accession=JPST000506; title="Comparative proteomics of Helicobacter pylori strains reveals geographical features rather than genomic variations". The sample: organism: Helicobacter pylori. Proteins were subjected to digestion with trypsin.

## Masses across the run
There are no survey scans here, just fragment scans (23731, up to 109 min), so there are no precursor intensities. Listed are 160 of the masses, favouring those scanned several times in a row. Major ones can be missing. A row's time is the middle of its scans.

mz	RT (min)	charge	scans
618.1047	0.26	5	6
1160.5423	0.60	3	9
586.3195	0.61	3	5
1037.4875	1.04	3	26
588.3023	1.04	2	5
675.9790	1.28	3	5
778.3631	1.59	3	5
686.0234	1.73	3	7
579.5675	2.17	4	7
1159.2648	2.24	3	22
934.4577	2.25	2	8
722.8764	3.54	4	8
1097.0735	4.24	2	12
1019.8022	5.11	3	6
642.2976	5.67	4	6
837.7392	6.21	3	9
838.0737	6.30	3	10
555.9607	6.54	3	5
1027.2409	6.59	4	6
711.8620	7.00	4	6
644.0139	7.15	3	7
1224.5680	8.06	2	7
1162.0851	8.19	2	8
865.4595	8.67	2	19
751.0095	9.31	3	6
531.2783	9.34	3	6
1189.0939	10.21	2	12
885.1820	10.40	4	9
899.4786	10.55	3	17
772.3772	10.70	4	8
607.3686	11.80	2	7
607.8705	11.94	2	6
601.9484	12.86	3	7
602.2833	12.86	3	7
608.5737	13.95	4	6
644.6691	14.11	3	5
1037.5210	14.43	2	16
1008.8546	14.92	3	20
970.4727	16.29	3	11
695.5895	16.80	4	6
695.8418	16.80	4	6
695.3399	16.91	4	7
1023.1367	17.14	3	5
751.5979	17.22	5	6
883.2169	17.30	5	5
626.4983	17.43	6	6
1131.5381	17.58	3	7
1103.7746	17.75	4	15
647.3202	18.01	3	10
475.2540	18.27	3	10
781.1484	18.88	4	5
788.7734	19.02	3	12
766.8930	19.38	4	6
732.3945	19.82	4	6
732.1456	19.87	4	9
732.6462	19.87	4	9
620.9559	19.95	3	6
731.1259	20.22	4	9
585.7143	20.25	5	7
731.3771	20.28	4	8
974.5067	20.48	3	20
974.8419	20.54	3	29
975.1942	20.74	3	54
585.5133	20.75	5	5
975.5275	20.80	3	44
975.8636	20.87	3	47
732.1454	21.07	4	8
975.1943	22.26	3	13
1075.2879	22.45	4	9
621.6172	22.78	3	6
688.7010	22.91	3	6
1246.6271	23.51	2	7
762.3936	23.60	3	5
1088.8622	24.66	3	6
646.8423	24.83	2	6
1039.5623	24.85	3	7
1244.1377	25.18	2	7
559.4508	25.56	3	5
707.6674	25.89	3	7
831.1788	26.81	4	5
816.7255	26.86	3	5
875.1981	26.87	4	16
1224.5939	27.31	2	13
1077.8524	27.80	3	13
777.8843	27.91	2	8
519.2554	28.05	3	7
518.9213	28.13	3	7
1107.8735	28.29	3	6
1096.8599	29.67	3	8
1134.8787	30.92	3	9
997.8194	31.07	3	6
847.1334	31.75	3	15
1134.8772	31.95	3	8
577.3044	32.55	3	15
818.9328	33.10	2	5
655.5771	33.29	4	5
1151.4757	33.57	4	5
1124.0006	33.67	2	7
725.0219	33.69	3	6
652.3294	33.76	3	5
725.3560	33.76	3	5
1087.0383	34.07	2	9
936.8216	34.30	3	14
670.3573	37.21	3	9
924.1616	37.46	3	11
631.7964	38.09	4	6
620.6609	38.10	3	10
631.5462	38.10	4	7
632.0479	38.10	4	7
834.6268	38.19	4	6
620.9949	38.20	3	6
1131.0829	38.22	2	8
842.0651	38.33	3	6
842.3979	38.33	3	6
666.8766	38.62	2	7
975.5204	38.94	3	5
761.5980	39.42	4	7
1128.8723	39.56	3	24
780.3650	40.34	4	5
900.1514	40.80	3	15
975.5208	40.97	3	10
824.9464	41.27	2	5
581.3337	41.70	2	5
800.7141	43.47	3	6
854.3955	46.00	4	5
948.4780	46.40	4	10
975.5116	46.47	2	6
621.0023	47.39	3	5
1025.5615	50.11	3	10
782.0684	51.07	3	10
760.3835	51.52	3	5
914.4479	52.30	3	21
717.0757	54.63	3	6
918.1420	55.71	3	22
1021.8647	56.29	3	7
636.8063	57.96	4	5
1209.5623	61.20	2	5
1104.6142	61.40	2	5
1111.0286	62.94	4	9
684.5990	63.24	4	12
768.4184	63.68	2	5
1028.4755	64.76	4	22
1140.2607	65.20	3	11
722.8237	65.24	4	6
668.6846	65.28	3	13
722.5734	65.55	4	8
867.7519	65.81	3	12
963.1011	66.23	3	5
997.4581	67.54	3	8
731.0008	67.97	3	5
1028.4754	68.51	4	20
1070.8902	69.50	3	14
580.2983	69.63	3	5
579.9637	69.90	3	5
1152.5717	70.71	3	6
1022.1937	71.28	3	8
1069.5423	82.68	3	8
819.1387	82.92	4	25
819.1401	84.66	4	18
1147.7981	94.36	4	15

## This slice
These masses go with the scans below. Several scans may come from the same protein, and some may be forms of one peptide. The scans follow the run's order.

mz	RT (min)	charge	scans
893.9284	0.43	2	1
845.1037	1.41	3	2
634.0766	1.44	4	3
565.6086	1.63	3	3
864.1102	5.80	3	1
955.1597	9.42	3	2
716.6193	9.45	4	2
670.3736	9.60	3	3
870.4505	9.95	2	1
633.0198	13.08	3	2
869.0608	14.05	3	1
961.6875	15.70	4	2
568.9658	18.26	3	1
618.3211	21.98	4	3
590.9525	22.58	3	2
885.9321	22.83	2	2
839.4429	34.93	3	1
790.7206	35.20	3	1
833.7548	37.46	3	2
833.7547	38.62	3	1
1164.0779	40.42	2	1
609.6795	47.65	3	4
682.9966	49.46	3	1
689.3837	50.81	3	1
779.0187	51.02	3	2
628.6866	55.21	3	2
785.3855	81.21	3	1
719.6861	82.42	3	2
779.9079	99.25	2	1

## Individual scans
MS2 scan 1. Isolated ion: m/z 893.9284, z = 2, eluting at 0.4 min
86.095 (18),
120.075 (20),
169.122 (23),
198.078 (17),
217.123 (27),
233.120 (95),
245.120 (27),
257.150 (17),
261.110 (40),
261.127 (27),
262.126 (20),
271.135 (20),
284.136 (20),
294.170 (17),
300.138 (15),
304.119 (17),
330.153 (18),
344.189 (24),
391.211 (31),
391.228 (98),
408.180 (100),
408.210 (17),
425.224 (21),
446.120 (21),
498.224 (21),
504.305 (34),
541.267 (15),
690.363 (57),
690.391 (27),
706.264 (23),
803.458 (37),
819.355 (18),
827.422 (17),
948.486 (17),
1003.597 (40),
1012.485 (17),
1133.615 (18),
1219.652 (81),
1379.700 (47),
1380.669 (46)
Top hit: M[Oxidation]LFC[Carbamidomethyl]SESLLGELPFK
ID confidence: confident
Protein: Valine--tRNA ligase (valS, P56000)
Peak annotations: y3+ at 391.228; y6+ at 690.391; y7+ at 803.458; y9+ at 1003.597; y11+ at 1219.652; y12+ at 1379.700; b2+ at 261.127; Imm-L/I at 86.095

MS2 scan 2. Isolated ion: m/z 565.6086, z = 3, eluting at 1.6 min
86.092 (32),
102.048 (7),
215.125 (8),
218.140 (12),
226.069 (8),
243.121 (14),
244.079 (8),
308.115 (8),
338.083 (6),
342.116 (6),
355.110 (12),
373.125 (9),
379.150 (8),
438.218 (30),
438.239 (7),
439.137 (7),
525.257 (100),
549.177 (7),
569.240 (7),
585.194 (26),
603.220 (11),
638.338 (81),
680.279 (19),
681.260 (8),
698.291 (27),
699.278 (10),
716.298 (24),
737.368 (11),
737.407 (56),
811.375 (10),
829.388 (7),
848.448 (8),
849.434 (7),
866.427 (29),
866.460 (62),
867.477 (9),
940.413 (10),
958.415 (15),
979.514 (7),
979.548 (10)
Top hit: ENEETIIEVLSGYAK
ID confidence: confident
Protein: Arginine--tRNA ligase (argS, A0AAE7AN45)
Peak annotations: y4+ at 438.239; y5+ at 525.257; y6+ at 638.338; y7+ at 737.407; y8+ at 866.460; y9+ at 979.548; b3+ at 373.125; b5+ at 603.220; b6+ at 716.298; b7+ at 829.388; b8+ at 958.415; y8-H2O+ at 848.448; y8-NH3+ at 849.434; b6-H2O+ at 698.291; b6-NH3+ at 699.278; b7-H2O+ at 811.375; b8-H2O+ at 940.413

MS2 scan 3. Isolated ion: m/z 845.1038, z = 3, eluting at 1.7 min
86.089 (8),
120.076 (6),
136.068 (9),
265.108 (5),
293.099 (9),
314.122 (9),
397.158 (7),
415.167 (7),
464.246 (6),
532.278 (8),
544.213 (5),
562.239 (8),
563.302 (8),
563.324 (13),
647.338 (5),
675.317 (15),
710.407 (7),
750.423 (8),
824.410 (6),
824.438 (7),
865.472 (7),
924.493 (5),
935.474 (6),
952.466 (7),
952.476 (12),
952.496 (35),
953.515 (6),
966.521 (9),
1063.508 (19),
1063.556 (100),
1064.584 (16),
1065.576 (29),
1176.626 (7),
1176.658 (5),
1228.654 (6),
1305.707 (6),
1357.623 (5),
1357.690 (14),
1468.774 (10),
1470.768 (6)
Top hit: VGHLGVFNQIYEIPTDTFLLEK
ID confidence: probable
Protein: Bifunctional NAD(P)H-hydrate repair enzyme Nnr (nnr, P56176)
Peak annotations: y7+ at 865.472; y8+ at 966.521; y9+ at 1063.556; y9++ at 532.278; y10+ at 1176.658; y11+ at 1305.707; y12+ at 1468.774; b6+ at 563.324; b7+ at 710.407; b8+ at 824.438; b9+ at 952.496; b10+ at 1065.576; b11+ at 1228.654; b12+ at 1357.690; b13+ at 1470.768; b9-NH3+ at 935.474

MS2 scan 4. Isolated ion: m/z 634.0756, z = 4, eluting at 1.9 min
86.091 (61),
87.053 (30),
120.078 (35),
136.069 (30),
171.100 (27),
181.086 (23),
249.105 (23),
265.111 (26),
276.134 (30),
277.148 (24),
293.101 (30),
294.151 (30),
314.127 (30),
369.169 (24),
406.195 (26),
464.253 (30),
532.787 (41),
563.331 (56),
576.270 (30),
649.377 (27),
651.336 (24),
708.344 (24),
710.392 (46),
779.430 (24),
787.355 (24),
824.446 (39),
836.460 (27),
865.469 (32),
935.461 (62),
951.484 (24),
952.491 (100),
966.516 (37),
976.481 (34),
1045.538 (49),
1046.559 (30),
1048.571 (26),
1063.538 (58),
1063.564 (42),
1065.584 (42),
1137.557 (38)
The same neutral mass as scan 3, at another charge and at about the same time. Recurring here: that scan's b6+, b7+, b8+, b9+, b10+, y7+, y8+ and y9+.
Top hit: VGHLGVFNQIYEIPTDTFLLEK
ID confidence: probable
Protein: Bifunctional NAD(P)H-hydrate repair enzyme Nnr (nnr, P56176)
Peak annotations: y7+ at 865.469; y8+ at 966.516; y9+ at 1063.564; b3+ at 294.151; b5+ at 464.253; b6+ at 563.331; b7+ at 710.392; b8+ at 824.446; b9+ at 952.491; b10+ at 1065.584; y9-H2O+ at 1045.538; y9-NH3+ at 1046.559; b9-NH3+ at 935.461; b10-NH3+ at 1048.571; IYE internal at 406.195; Imm-F at 120.078

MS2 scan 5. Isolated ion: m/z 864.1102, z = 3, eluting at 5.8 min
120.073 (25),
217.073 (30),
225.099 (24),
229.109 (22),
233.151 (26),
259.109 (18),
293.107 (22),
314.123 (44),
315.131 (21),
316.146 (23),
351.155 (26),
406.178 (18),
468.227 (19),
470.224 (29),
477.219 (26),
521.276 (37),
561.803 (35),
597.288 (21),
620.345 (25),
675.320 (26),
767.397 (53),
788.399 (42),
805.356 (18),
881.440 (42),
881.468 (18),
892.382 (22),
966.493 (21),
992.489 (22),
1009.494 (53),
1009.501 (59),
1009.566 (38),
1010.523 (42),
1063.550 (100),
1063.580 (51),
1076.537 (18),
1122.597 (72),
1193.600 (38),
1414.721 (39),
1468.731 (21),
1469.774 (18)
Top hit: VGH[Carbamidomethyl]LGVFNQIYEIPTDTFLLEK
ID confidence: unlikely
Protein: Bifunctional NAD(P)H-hydrate repair enzyme Nnr (nnr, P56176), if the peptide is right
Peak annotations: y8+ at 966.493; y9+ at 1063.580; y12+ at 1468.731; b5+ at 521.276; b6+ at 620.345; b8+ at 881.468; b9+ at 1009.501; b10+ at 1122.597; b10++ at 561.803; b12+ at 1414.721; b9-NH3+ at 992.489

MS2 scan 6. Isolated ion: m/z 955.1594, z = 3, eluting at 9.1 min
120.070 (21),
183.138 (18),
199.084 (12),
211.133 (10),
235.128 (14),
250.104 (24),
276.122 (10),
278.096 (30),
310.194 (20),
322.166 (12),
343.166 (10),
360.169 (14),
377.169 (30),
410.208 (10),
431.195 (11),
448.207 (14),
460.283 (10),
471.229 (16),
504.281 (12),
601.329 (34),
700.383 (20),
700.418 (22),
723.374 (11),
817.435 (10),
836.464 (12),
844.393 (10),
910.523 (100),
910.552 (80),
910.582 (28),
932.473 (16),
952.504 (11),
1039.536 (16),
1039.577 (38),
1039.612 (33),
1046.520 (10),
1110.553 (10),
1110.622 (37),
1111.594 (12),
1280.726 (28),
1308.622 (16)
Top hit: NYVAFKLDELDQFGLAEPIVIQQGR
ID confidence: probable
Protein: Sec translocon accessory complex subunit YajC (B0X64_05030, A0A2A6T507)
Peak annotations: y6+ at 700.418; y8+ at 910.552; y9+ at 1039.577; y10+ at 1110.622; y12+ at 1280.726; b6+ at 723.374; b7+ at 836.464; b11+ at 1308.622; y3-NH3+ at 343.166; y4-NH3+ at 471.229; b4-NH3+ at 431.195; FKLD internal at 504.281

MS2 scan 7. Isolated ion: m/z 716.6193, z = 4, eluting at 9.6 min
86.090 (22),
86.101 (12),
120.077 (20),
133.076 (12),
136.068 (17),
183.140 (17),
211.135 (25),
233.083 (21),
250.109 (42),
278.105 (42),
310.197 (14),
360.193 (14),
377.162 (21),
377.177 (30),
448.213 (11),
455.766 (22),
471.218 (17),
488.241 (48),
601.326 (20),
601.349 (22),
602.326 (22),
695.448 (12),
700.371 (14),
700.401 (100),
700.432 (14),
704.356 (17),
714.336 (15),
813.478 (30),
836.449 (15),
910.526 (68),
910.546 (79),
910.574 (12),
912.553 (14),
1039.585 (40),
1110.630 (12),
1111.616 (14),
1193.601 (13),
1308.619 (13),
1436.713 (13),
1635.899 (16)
Same neutral mass as scan 6, in a different charge state and at about the same time. Recurring here: scan 6's b7+, b11+, y8+, y9+ and y10+.
Top hit: NYVAFKLDELDQFGLAEPIVIQQGR
ID confidence: probable
Protein: Sec translocon accessory complex subunit YajC (B0X64_05030, A0A2A6T507)
Peak annotations: y3+ at 360.193; y5+ at 601.349; y6+ at 700.401; y7+ at 813.478; y8+ at 910.546; y8++ at 455.766; y9+ at 1039.585; y10+ at 1110.630; b3+ at 377.177; b4+ at 448.213; b7+ at 836.449; b10+ at 1193.601; b11+ at 1308.619; b12+ at 1436.713; Imm-F at 120.077

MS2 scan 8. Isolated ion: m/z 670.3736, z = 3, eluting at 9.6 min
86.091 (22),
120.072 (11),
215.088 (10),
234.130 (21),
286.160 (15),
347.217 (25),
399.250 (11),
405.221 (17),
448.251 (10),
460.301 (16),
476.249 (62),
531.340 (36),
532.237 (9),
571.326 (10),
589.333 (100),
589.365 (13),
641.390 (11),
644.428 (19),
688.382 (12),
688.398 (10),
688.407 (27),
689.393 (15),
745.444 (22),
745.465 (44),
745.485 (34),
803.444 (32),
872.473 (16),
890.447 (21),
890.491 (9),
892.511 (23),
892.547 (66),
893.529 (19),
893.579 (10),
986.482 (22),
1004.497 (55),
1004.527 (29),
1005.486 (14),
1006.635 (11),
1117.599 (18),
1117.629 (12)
Top hit: HGPIALVDSNLFTIALLSK
ID confidence: probable
Protein: Glutamine--fructose-6-phosphate aminotransferase [isomerizing] (glmS, Q9ZJ94)
Peak annotations: y5+ at 531.340; y6+ at 644.428; y7+ at 745.485; y8+ at 892.547; b4+ at 405.221; b7+ at 688.407; b8+ at 803.444; b10+ at 1004.527; b11+ at 1117.599; b6-H2O+ at 571.326; b9-H2O+ at 872.473; NLFT internal at 476.249

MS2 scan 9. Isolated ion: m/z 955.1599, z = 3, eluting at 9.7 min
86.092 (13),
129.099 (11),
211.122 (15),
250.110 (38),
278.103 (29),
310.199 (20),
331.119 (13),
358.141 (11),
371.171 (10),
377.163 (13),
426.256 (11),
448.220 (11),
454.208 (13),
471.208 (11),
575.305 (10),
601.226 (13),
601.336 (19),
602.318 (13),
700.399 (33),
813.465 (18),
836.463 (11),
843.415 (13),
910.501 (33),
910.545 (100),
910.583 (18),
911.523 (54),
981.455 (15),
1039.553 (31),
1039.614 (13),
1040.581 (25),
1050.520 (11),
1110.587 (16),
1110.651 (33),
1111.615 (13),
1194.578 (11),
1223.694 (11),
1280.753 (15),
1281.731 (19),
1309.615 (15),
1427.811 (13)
Same precursor as scan 6. Shared peaks include that scan's b7+, y8+ and y12+.
Top hit: NYVAFKLDELDQFGLAEPIVIQQGR
ID confidence: probable
Protein: Sec translocon accessory complex subunit YajC (B0X64_05030, A0A2A6T507)
Peak annotations: y5+ at 601.336; y6+ at 700.399; y8+ at 910.545; y11+ at 1223.694; y12+ at 1280.753; y13+ at 1427.811; b4+ at 448.220; b7+ at 836.463

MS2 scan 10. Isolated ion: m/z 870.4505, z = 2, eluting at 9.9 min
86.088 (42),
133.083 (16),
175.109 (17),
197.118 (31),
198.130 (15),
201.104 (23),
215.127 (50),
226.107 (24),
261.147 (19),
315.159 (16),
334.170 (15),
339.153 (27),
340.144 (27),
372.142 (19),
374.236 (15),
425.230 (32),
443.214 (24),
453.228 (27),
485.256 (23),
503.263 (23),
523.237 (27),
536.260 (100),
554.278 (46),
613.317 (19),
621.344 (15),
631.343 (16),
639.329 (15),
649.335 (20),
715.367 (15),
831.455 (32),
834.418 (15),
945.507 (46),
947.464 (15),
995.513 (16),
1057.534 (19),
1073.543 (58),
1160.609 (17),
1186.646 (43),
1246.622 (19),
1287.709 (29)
Top hit: [Gln->pyro-Glu]-QDLLTLQNSLQELNK
ID confidence: confident
Protein: Nucleotidyl transferase AbiEii/AbiGii toxin family protein (RGC53_06005, A0AAW8XET8)
Peak annotations: y3+ at 374.236; y5+ at 631.343; y7+ at 831.455; y8+ at 945.507; y9+ at 1073.543; y10+ at 1186.646; y11+ at 1287.709; b3+ at 340.144; b4+ at 453.228; b5+ at 554.278

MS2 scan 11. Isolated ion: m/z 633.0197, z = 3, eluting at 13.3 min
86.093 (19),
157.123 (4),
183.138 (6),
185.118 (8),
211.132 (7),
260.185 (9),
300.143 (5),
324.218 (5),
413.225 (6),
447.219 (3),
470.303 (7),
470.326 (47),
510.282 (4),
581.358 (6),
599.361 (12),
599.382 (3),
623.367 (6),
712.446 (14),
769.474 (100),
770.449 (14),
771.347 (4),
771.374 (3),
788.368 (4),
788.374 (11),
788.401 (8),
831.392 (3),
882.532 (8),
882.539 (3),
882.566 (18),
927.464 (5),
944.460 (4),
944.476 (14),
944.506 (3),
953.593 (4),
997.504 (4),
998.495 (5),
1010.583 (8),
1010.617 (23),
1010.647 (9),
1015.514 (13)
Top hit: IALDFGNGVGALGLEPILK
ID confidence: probable
Protein: Phospho-sugar mutase (BB451_06570, A0AB73QKW8)
Peak annotations: y4+ at 470.326; y5+ at 599.382; y6+ at 712.446; y7+ at 769.474; y8+ at 882.566; y9+ at 953.593; y10+ at 1010.617; b8+ at 788.401; b10+ at 944.476; b11+ at 1015.514; y5-H2O+ at 581.358; b8-NH3+ at 771.374; b10-NH3+ at 927.464; b11-H2O+ at 997.504; b11-NH3+ at 998.495; ALDF internal at 447.219; Imm-L/I at 86.093

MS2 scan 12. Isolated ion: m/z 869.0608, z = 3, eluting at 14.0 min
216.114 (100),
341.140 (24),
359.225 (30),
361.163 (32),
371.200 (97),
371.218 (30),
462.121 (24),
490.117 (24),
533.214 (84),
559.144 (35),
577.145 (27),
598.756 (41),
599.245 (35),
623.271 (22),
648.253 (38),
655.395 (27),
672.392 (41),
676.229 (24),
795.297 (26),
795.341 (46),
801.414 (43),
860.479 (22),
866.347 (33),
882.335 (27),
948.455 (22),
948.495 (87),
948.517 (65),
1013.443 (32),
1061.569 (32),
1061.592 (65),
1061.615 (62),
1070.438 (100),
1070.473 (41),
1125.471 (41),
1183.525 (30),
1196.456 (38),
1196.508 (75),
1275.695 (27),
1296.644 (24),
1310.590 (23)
Top hit: DLEKHMQENAILIGFAFDGDADR
ID confidence: probable
Protein: Phospho-sugar mutase (BB451_06570, A0AB73QKW8)
Peak annotations: y6+ at 648.253; y7+ at 795.341; y8+ at 866.347; y9+ at 1013.443; y10+ at 1070.438; y11+ at 1183.525; y12+ at 1296.644; b9+ at 1125.471; b10+ at 1196.508; b10++ at 598.756

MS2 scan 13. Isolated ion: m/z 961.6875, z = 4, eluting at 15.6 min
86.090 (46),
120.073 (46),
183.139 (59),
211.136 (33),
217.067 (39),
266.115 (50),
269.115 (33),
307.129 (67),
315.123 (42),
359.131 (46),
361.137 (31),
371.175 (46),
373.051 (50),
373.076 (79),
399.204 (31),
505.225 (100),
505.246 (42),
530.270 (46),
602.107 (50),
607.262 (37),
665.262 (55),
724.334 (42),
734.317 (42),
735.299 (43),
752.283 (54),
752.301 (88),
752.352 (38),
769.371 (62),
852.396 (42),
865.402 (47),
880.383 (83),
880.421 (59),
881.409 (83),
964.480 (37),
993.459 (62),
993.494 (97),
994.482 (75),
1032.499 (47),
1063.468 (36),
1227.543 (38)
Top hit: [Gln->pyro-Glu]-QLFWGHQIPVFTC[Carbamidomethyl]ENNHQFVSLDTPLSC[Carbamidomethyl]PTC[Carbamidomethyl]K
ID confidence: possible
Protein: Valine--tRNA ligase (valS, P56000), if the peptide is right
Peak annotations: y4+ at 505.246; y5+ at 665.262; y6+ at 752.301; y7+ at 865.402; b6+ at 752.352; b7+ at 880.421; b8+ at 993.494; y17-H2O++ at 993.459; PVFTC[Carbamidomethyl]E internal at 734.317

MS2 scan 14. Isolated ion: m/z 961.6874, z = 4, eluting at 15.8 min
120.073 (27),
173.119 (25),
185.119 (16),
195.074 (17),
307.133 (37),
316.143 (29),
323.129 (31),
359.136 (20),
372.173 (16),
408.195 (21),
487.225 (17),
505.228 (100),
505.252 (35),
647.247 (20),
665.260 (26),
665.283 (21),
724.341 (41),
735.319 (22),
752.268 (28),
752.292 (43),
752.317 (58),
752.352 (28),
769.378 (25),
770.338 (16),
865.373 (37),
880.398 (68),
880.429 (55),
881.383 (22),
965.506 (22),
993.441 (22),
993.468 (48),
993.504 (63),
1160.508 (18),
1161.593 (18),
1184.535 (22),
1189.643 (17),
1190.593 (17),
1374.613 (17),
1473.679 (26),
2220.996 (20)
Top hit: [Gln->pyro-Glu]-QLFWGHQIPVFTC[Carbamidomethyl]ENNHQFVSLDTPLSC[Carbamidomethyl]PTC[Carbamidomethyl]K
ID confidence: possible
Protein: Valine--tRNA ligase (valS, P56000), if the peptide is right
Peak annotations: y3+ at 408.195; y4+ at 505.252; y5+ at 665.283; y6+ at 752.317; b6+ at 752.352; b7+ at 880.398; b8+ at 993.504; b10+ at 1189.643; y10-H2O+ at 1160.508; y17-H2O++ at 993.468; y25-H2O++ at 1473.679; b6-NH3+ at 735.319; a8+ at 965.506

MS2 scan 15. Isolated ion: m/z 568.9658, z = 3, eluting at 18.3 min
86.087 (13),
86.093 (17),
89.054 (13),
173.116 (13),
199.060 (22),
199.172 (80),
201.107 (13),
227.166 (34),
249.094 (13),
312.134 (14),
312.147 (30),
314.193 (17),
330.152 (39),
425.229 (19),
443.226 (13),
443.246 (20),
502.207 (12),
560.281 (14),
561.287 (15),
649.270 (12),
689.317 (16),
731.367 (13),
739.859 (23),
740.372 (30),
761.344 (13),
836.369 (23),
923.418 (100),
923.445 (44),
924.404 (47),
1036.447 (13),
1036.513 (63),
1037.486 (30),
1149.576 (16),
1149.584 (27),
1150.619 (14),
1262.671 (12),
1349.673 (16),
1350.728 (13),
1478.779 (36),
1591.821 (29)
Top hit: LLESLLISFEHFEK
ID confidence: confident
Protein: site-specific DNA-methyltransferase (adenine-specific) (B0X69_06120, A0A4Y4WV63)
Peak annotations: y4+ at 560.281; y5+ at 689.317; y7+ at 923.418; y8+ at 1036.513; y9+ at 1149.584; y10+ at 1262.671; y13+ at 1591.821; b4+ at 443.246; y12-NH3++ at 731.367; b4-H2O+ at 425.229; Imm-L/I at 86.093

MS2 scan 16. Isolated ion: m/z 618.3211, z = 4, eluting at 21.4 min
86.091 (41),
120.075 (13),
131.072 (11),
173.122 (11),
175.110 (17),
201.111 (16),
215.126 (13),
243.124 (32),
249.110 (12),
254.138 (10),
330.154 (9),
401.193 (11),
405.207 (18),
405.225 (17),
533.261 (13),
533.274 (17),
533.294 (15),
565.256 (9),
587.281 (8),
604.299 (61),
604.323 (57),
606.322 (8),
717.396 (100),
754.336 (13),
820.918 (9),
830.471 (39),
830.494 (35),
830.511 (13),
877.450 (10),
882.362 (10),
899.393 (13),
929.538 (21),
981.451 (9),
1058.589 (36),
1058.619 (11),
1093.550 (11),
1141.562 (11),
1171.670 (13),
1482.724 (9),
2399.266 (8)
Top hit: ASLEFLGHDSNKLEVLLAQMVR
ID confidence: probable
Protein: a variant or close relative of Arginine--tRNA ligase (argS, A0AAE7AN45)
Peak annotations: y3+ at 405.225; y4+ at 533.294; y5+ at 604.323; y6+ at 717.396; y7+ at 830.494; y8+ at 929.538; y9+ at 1058.589; y10+ at 1171.670; y21+ at 2399.266; b4+ at 401.193; b15++ at 820.918; b16++ at 877.450

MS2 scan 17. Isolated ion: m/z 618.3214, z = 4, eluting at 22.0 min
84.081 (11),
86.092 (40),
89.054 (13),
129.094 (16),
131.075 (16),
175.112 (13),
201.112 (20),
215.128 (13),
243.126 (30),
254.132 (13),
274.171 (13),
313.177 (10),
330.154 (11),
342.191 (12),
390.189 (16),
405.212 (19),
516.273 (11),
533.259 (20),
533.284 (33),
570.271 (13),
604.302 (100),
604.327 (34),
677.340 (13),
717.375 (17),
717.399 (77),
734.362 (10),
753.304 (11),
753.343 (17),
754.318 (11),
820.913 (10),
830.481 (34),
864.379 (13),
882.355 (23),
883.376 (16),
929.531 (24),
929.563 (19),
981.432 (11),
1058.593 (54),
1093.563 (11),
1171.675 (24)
Same precursor as scan 16. Shared peaks include scan 16's b15++, y4+, y5+, y6+, y7+, y9+ and y10+.
Top hit: ASLEFLGHDSNKLEVLLAQMVR
ID confidence: probable
Protein: a variant or close relative of Arginine--tRNA ligase (argS, A0AAE7AN45)
Peak annotations: y4+ at 533.284; y5+ at 604.327; y6+ at 717.399; y7+ at 830.481; y8+ at 929.563; y9+ at 1058.593; y10+ at 1171.675; b15++ at 820.913; Imm-K-NH3 at 84.081

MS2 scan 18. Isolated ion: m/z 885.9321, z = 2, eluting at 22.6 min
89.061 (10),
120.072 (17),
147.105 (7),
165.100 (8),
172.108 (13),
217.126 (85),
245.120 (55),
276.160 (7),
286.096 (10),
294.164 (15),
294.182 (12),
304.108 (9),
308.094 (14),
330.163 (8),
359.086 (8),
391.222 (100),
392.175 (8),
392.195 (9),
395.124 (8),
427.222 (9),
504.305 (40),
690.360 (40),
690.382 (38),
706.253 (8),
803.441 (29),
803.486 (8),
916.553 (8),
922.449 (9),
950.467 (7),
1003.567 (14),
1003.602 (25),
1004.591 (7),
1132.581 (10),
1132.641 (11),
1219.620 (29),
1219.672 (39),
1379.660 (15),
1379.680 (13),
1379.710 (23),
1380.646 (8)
Relative to scan 1, the neutral mass is about 15.99 Da lighter. The peaks in common include that scan's y6+, y11+ and y12+.
Top hit: MLFC[Carbamidomethyl]SESLLGELPFK
ID confidence: confident
Protein: Valine--tRNA ligase (valS, P56000)
Peak annotations: y2+ at 294.182; y6+ at 690.382; y8+ at 916.553; y9+ at 1003.567; y10+ at 1132.641; y11+ at 1219.672; y12+ at 1379.680; y12++ at 690.360; b3+ at 392.195; b12+ at 1380.646

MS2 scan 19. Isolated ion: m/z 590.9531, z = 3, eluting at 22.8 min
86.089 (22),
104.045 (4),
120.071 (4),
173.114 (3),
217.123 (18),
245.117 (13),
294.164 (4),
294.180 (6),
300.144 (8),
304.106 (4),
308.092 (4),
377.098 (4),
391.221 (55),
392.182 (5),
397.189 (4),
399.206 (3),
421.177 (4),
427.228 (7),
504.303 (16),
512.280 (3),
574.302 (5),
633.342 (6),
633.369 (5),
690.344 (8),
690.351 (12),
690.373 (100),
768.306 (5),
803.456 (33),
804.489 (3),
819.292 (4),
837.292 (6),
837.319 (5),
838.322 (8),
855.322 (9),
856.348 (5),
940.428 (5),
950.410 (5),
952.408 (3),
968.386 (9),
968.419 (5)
The same neutral mass as scan 18, in a different charge state and at about the same time. Shared peaks include that scan's y2+, y6+ and y12++.
Top hit: MLFC[Carbamidomethyl]SESLLGELPFK
ID confidence: confident
Protein: Valine--tRNA ligase (valS, P56000)
Peak annotations: y2+ at 294.180; y5+ at 633.369; y6+ at 690.373; y7+ at 803.456; y12++ at 690.351; b6+ at 768.306; b7+ at 855.322; b8+ at 968.419; b7-H2O+ at 837.319; b8-H2O+ at 950.410; a8+ at 940.428

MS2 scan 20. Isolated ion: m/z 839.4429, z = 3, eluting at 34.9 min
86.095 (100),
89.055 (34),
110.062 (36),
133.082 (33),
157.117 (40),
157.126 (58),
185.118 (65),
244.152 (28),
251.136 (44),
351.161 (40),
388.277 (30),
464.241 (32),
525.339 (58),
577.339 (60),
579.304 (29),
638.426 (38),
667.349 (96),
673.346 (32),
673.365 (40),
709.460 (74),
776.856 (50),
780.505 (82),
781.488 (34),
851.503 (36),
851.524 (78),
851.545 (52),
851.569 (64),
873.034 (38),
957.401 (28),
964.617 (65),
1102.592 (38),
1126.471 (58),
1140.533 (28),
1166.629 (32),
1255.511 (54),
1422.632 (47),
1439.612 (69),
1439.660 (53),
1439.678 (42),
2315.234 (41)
Top hit: ALEDNDDPNRIADLIAAALHLKK
ID confidence: probable
Protein: Lon protease (lon, A0A6F8EKQ1)
Peak annotations: y4+ at 525.339; y5+ at 638.426; y6+ at 709.460; y7+ at 780.505; y8+ at 851.545; y9+ at 964.617; y21++ at 1166.629; b13+ at 1439.660; b14++ at 776.856; y21-NH3+ at 2315.234; b13-NH3+ at 1422.632; PNRIAD internal at 667.349; Imm-L/I at 86.095

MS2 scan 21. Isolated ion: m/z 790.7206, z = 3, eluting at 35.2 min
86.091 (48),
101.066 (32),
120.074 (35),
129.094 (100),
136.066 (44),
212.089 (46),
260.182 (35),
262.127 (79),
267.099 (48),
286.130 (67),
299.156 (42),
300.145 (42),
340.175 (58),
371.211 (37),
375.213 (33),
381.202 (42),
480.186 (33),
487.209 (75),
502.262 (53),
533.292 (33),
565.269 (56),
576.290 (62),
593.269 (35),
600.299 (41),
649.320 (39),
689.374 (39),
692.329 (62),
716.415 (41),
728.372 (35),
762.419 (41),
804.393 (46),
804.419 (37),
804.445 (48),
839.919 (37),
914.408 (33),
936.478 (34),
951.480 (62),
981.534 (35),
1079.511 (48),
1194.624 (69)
Top hit: MYQGIVPIEM[Oxidation]LQFDISNLKD
ID confidence: probable
Protein: Lipoprotein (BB432_05075, A0AAX0RI29)
Peak annotations: y3+ at 375.213; y5+ at 576.290; y6+ at 689.374; y7+ at 804.419; y8+ at 951.480; y9+ at 1079.511; y14++ at 839.919; b4+ at 480.186; b5+ at 593.269; b6+ at 692.329

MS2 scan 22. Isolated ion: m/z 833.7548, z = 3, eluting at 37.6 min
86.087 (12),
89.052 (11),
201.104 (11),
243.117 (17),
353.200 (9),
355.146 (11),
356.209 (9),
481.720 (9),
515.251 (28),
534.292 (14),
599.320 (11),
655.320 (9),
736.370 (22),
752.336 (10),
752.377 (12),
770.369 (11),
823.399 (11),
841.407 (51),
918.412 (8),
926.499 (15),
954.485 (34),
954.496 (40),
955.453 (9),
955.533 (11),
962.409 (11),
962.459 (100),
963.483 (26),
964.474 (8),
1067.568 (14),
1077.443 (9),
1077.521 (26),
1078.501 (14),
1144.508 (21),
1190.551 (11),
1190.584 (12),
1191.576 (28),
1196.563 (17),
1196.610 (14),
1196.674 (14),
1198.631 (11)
Top hit: SVRGDPASALLEILDPEQNTAFR
ID confidence: probable
Protein: a variant or close relative of Lon protease (lon, A0A6F8EKQ1)
Peak annotations: y6+ at 736.370; y8+ at 962.459; y10+ at 1190.584; b5+ at 515.251; b8+ at 770.369; b9+ at 841.407; b10+ at 954.496; b11+ at 1067.568; b11++ at 534.292; b12+ at 1196.610; b8-H2O+ at 752.377; b9-H2O+ at 823.399; a10+ at 926.499

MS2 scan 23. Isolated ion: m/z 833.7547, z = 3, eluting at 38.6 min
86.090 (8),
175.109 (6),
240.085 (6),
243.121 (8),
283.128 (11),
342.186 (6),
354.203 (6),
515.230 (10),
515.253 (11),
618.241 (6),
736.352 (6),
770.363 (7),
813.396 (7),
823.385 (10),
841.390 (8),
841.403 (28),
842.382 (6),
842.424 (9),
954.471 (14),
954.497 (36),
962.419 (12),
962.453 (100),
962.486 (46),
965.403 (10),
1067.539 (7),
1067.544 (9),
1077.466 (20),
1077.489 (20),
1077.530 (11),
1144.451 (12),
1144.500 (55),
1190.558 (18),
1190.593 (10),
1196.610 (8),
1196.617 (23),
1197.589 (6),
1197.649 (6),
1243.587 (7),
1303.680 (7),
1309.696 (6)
The same precursor as scan 22. The peaks in common include that scan's b5+, b8+, b9+, b10+, b12+, y8+ and y10+.
Top hit: SVRGDPASALLEILDPEQNTAFR
ID confidence: probable
Protein: a variant or close relative of Lon protease (lon, A0A6F8EKQ1)
Peak annotations: y8+ at 962.453; y9+ at 1077.489; y10+ at 1190.593; y11+ at 1303.680; b5+ at 515.253; b8+ at 770.363; b9+ at 841.403; b10+ at 954.497; b12+ at 1196.617; b13+ at 1309.696; b9-H2O+ at 823.385

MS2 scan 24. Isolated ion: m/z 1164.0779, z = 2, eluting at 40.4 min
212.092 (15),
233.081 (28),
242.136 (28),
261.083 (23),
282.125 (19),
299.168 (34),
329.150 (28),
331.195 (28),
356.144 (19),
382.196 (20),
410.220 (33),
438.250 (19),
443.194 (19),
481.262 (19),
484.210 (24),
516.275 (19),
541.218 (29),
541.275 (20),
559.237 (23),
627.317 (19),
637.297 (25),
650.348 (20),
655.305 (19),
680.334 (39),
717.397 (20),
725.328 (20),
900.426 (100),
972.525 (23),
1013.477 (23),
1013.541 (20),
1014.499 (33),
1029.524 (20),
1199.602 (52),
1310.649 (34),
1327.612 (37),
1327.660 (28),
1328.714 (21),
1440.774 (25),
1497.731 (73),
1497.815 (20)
Top hit: EMLQGLASGIQSVIGYGYEGVR
ID confidence: possible
Protein: Nucleoside permease (HG562_05745, A0AAE7P5R4), if the peptide is right
Peak annotations: y6+ at 680.334; y8+ at 900.426; y11+ at 1199.602; y12+ at 1327.660; b6-NH3+ at 655.305; LQG internal at 299.168

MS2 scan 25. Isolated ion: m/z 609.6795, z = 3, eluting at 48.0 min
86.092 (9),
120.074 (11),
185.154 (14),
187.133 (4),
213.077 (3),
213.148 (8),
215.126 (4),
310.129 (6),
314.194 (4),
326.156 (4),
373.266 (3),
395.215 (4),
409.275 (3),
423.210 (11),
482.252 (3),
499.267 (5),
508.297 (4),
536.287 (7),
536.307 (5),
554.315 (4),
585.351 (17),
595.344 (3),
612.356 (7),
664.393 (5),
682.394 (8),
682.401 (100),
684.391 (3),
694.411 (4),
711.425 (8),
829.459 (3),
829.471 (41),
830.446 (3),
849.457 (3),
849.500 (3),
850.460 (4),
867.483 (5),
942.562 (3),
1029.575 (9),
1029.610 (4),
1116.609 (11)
Top hit: VITLANVSSLFPPDLIK
ID confidence: probable
Protein: Lon protease (lon, A0A6F8EKQ1)
Peak annotations: y5+ at 585.351; y6+ at 682.401; y7+ at 829.471; y8+ at 942.562; y9+ at 1029.575; y10+ at 1116.609; b6+ at 612.356; b7+ at 711.425; y6-H2O+ at 664.393; b4-H2O+ at 409.275; b6-NH3+ at 595.344; b7-NH3+ at 694.411; b9-H2O+ at 867.483; Imm-L/I at 86.092

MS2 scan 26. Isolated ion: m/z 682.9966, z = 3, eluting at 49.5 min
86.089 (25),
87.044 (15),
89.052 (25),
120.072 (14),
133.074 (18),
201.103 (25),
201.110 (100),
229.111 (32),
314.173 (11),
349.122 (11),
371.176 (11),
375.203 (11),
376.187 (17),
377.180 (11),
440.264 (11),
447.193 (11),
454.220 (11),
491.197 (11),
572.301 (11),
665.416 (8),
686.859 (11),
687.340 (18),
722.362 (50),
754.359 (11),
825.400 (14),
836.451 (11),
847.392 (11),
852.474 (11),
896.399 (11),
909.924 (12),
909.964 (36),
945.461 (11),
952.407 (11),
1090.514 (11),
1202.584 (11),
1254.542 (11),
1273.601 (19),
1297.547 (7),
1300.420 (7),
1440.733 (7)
Top hit: DIFDIAVALHNDSNLFDK
ID confidence: probable
Protein: Nucleotidyl transferase AbiEii/AbiGii toxin family protein (RGC53_06005, A0AAW8XET8)
Peak annotations: y10+ at 1202.584; y11+ at 1273.601; y12++ at 686.859; y13++ at 722.362; y16++ at 909.964; b3+ at 376.187; b14-H2O++ at 754.359; NLF internal at 375.203

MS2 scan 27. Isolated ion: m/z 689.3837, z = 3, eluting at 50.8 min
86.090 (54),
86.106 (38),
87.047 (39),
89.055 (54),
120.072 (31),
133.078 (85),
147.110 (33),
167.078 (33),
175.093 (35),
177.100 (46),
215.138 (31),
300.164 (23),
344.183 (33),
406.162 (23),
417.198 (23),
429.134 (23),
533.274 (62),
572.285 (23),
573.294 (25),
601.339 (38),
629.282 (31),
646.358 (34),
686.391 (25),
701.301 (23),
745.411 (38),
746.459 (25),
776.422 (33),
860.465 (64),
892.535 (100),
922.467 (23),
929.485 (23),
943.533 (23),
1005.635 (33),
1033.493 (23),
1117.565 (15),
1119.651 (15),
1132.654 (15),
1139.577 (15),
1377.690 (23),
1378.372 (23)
Top hit: [Carbamidomethyl]-HGPIALVDSNLFTIALLSK
ID confidence: unlikely
Protein: Glutamine--fructose-6-phosphate aminotransferase [isomerizing] (glmS, Q9ZJ94), if the peptide is right
Peak annotations: y1+ at 147.110; y8+ at 892.535; y9+ at 1005.635; y10+ at 1119.651; b5+ at 533.274; b6+ at 646.358; b7+ at 745.411; b8+ at 860.465; b9-H2O+ at 929.485

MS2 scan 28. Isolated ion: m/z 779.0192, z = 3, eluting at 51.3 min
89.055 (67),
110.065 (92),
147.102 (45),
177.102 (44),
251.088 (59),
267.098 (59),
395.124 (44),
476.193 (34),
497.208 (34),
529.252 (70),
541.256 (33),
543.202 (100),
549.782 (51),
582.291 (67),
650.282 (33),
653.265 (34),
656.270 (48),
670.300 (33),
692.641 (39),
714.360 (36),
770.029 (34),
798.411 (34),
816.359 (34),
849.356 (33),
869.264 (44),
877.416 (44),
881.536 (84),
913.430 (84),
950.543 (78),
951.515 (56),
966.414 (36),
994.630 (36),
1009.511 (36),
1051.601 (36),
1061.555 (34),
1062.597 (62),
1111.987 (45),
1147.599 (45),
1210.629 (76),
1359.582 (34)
Top hit: none found

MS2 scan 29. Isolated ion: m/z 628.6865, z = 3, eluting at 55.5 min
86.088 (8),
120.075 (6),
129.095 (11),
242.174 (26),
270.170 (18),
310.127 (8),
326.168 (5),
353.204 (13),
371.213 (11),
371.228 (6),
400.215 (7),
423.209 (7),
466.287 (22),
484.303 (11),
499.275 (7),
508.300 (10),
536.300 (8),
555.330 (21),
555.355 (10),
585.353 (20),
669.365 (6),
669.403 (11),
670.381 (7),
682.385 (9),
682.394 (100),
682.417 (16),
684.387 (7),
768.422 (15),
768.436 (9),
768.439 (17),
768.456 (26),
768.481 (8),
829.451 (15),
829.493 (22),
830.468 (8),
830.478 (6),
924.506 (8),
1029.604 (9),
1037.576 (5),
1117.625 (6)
Compared with scan 25, the neutral mass is about 57.02 Da heavier. Shared peaks include scan 25's y5+ and y6+. Moved by the same mass: that scan's b7+ to 768.456.
Top hit: [Carbamidomethyl]-VITLANVSSLFPPDLIK
ID confidence: likely
Protein: Lon protease (lon, A0A6F8EKQ1), if the peptide is right
Peak annotations: y5+ at 585.353; y6+ at 682.417; y7+ at 829.493; y9+ at 1029.604; b3+ at 371.228; b5+ at 555.355; b6+ at 669.403; b7+ at 768.456; b9-H2O+ at 924.506

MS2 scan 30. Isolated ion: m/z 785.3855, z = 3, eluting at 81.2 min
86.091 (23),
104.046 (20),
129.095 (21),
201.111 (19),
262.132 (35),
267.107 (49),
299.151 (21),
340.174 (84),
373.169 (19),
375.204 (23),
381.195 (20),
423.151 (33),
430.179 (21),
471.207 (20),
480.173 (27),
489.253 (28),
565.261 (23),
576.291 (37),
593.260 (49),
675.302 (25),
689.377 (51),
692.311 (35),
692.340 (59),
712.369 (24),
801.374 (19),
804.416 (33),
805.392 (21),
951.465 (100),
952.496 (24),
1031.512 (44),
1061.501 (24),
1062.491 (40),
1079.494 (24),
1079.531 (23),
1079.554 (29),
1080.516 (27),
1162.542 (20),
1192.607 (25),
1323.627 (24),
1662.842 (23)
Relative to scan 21, the neutral mass is about 16.01 Da lighter. Recurring here: scan 21's b5+, b6+, y5+, y6+, y7+, y8+ and y9+.
Top hit: MYQGIVPIEMLQFDISNLKD
ID confidence: probable
Protein: Lipoprotein (BB432_05075, A0AAX0RI29)
Peak annotations: y2+ at 262.132; y4+ at 489.253; y5+ at 576.291; y6+ at 689.377; y7+ at 804.416; y8+ at 951.465; y9+ at 1079.531; y10+ at 1192.607; y11+ at 1323.627; y14+ at 1662.842; b5+ at 593.260; b6+ at 692.340; b9+ at 1031.512; b10+ at 1162.542; y9-H2O+ at 1061.501; y9-NH3+ at 1062.491; b6-NH3+ at 675.302

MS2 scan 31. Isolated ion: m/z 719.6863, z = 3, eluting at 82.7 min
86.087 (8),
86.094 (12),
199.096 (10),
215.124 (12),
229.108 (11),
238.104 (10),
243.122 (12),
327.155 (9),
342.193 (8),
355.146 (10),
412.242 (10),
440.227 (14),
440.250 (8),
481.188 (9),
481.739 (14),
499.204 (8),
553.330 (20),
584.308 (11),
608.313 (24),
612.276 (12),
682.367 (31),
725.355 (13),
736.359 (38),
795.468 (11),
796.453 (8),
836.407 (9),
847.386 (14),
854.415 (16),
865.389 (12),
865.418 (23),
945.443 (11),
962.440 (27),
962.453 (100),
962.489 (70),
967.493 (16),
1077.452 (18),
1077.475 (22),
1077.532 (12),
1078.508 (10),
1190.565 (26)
Relative to scan 23, the neutral mass is about 342.21 Da lighter. Recurring here: scan 23's y8+ and y9+. Shifted by that mass: scan 23's b9+ to 499.204 (b6+ here), b12+ to 854.415 (b9+ here), b13+ to 967.493 (b10+ here).
Top hit: GDPASALLEILDPEQNTAFR
ID confidence: probable
Protein: a variant or close relative of Lon protease (lon, A0A6F8EKQ1)
Peak annotations: y5+ at 608.313; y6+ at 736.359; y7+ at 865.418; y8+ at 962.453; y8++ at 481.739; y9+ at 1077.475; y10+ at 1190.565; b6+ at 499.204; b9+ at 854.415; b10+ at 967.493; y7-H2O+ at 847.386; y8-NH3+ at 945.443; b9-H2O+ at 836.407; PASALL internal at 553.330; Imm-L/I at 86.094

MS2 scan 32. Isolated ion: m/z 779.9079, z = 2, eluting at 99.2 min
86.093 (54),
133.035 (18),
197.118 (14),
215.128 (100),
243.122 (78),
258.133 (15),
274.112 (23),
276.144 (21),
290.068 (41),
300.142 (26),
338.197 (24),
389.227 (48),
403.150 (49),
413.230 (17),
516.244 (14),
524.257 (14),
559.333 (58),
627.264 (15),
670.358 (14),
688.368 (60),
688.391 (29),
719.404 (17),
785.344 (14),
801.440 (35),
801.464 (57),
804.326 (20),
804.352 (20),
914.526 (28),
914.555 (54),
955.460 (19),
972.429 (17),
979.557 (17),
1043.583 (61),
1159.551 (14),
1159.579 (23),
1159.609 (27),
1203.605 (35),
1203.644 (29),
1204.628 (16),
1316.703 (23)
Top hit: ELLC[Carbamidomethyl]ELIEGILEK
ID confidence: confident
Protein: Competence protein (AA973_05590, A0A024C9F8)
Peak annotations: y5+ at 559.333; y6+ at 688.391; y7+ at 801.464; y8+ at 914.555; y9+ at 1043.583; y10+ at 1203.644; y11+ at 1316.703; b4+ at 516.244; b5-H2O+ at 627.264; Imm-L/I at 86.093

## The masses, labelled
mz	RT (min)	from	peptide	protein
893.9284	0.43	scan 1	M[Oxidation]LFC[Carbamidomethyl]SESLLGELPFK	valS
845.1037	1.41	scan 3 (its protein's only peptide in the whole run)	VGHLGVFNQIYEIPTDTFLLEK	nnr (rests on one peptide)
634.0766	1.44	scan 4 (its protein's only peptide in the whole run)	VGHLGVFNQIYEIPTDTFLLEK	nnr (rests on one peptide)
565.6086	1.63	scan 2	ENEETIIEVLSGYAK	argS
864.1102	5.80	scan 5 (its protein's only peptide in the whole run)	VGH[Carbamidomethyl]LGVFNQIYEIPTDTFLLEK (only a guess)	nnr, if the peptide is right (rests on one peptide)
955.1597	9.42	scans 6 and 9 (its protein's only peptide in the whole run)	NYVAFKLDELDQFGLAEPIVIQQGR	Sec translocon accessory complex subunit YajC (A0A2A6T507) (rests on one peptide)
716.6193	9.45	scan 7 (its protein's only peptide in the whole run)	NYVAFKLDELDQFGLAEPIVIQQGR	Sec translocon accessory complex subunit YajC (A0A2A6T507) (rests on one peptide)
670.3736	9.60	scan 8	HGPIALVDSNLFTIALLSK	glmS
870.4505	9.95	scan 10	[Gln->pyro-Glu]-QDLLTLQNSLQELNK	Nucleotidyl transferase AbiEii/AbiGii toxin family protein (A0AAW8XET8)
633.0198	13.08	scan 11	IALDFGNGVGALGLEPILK	Phospho-sugar mutase (A0AB73QKW8)
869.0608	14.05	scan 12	DLEKHMQENAILIGFAFDGDADR	Phospho-sugar mutase (A0AB73QKW8)
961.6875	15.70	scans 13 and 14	[Gln->pyro-Glu]-QLFWGHQIPVFTC[Carbamidomethyl]ENNHQFVSLDTPLSC[Carbamidomethyl]PTC[Carbamidomethyl]K (uncertain)	valS, if the peptide is right
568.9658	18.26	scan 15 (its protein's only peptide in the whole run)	LLESLLISFEHFEK	site-specific DNA-methyltransferase (adenine-specific) (A0A4Y4WV63) (rests on one peptide)
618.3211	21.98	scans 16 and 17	ASLEFLGHDSNKLEVLLAQMVR	a variant or close relative of argS
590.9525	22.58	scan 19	MLFC[Carbamidomethyl]SESLLGELPFK	valS
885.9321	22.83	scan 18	MLFC[Carbamidomethyl]SESLLGELPFK	valS
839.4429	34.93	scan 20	ALEDNDDPNRIADLIAAALHLKK	lon
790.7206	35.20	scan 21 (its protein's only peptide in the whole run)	MYQGIVPIEM[Oxidation]LQFDISNLKD	Lipoprotein (A0AAX0RI29) (rests on one peptide)
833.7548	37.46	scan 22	SVRGDPASALLEILDPEQNTAFR	a variant or close relative of lon
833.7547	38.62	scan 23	SVRGDPASALLEILDPEQNTAFR	a variant or close relative of lon
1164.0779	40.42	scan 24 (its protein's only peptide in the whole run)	EMLQGLASGIQSVIGYGYEGVR (uncertain)	Nucleoside permease (A0AAE7P5R4), if the peptide is right (rests on one peptide)
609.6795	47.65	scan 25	VITLANVSSLFPPDLIK	lon
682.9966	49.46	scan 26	DIFDIAVALHNDSNLFDK	Nucleotidyl transferase AbiEii/AbiGii toxin family protein (A0AAW8XET8)
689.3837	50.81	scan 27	[Carbamidomethyl]-HGPIALVDSNLFTIALLSK (only a guess)	glmS, if the peptide is right
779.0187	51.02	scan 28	unknown	-
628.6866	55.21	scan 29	[Carbamidomethyl]-VITLANVSSLFPPDLIK (uncertain)	lon, if the peptide is right
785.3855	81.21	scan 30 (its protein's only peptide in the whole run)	MYQGIVPIEMLQFDISNLKD	Lipoprotein (A0AAX0RI29) (rests on one peptide)
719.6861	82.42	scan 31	GDPASALLEILDPEQNTAFR	a variant or close relative of lon
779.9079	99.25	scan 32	ELLC[Carbamidomethyl]ELIEGILEK	Competence protein (A0A024C9F8)

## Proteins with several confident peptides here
- Scans 2, 16 and 17: 2 peptides of Arginine--tRNA ligase (argS, A0AAE7AN45) or of its close relatives.
- Scans 10 and 26: 2 peptides of Nucleotidyl transferase AbiEii/AbiGii toxin family protein (RGC53_06005, A0AAW8XET8). These scans cover residues 163-180 and 190-204 of its 274 residues.
- Scans 11 and 12: 2 peptides of Phospho-sugar mutase (BB451_06570, A0AB73QKW8). These scans cover residues 174-192 and 224-246 of its 459 residues.
- Scans 20, 22, 23, 25 and 31: 4 peptides of Lon protease (lon, A0A6F8EKQ1) or of its close relatives. Scan 29 may belong here too.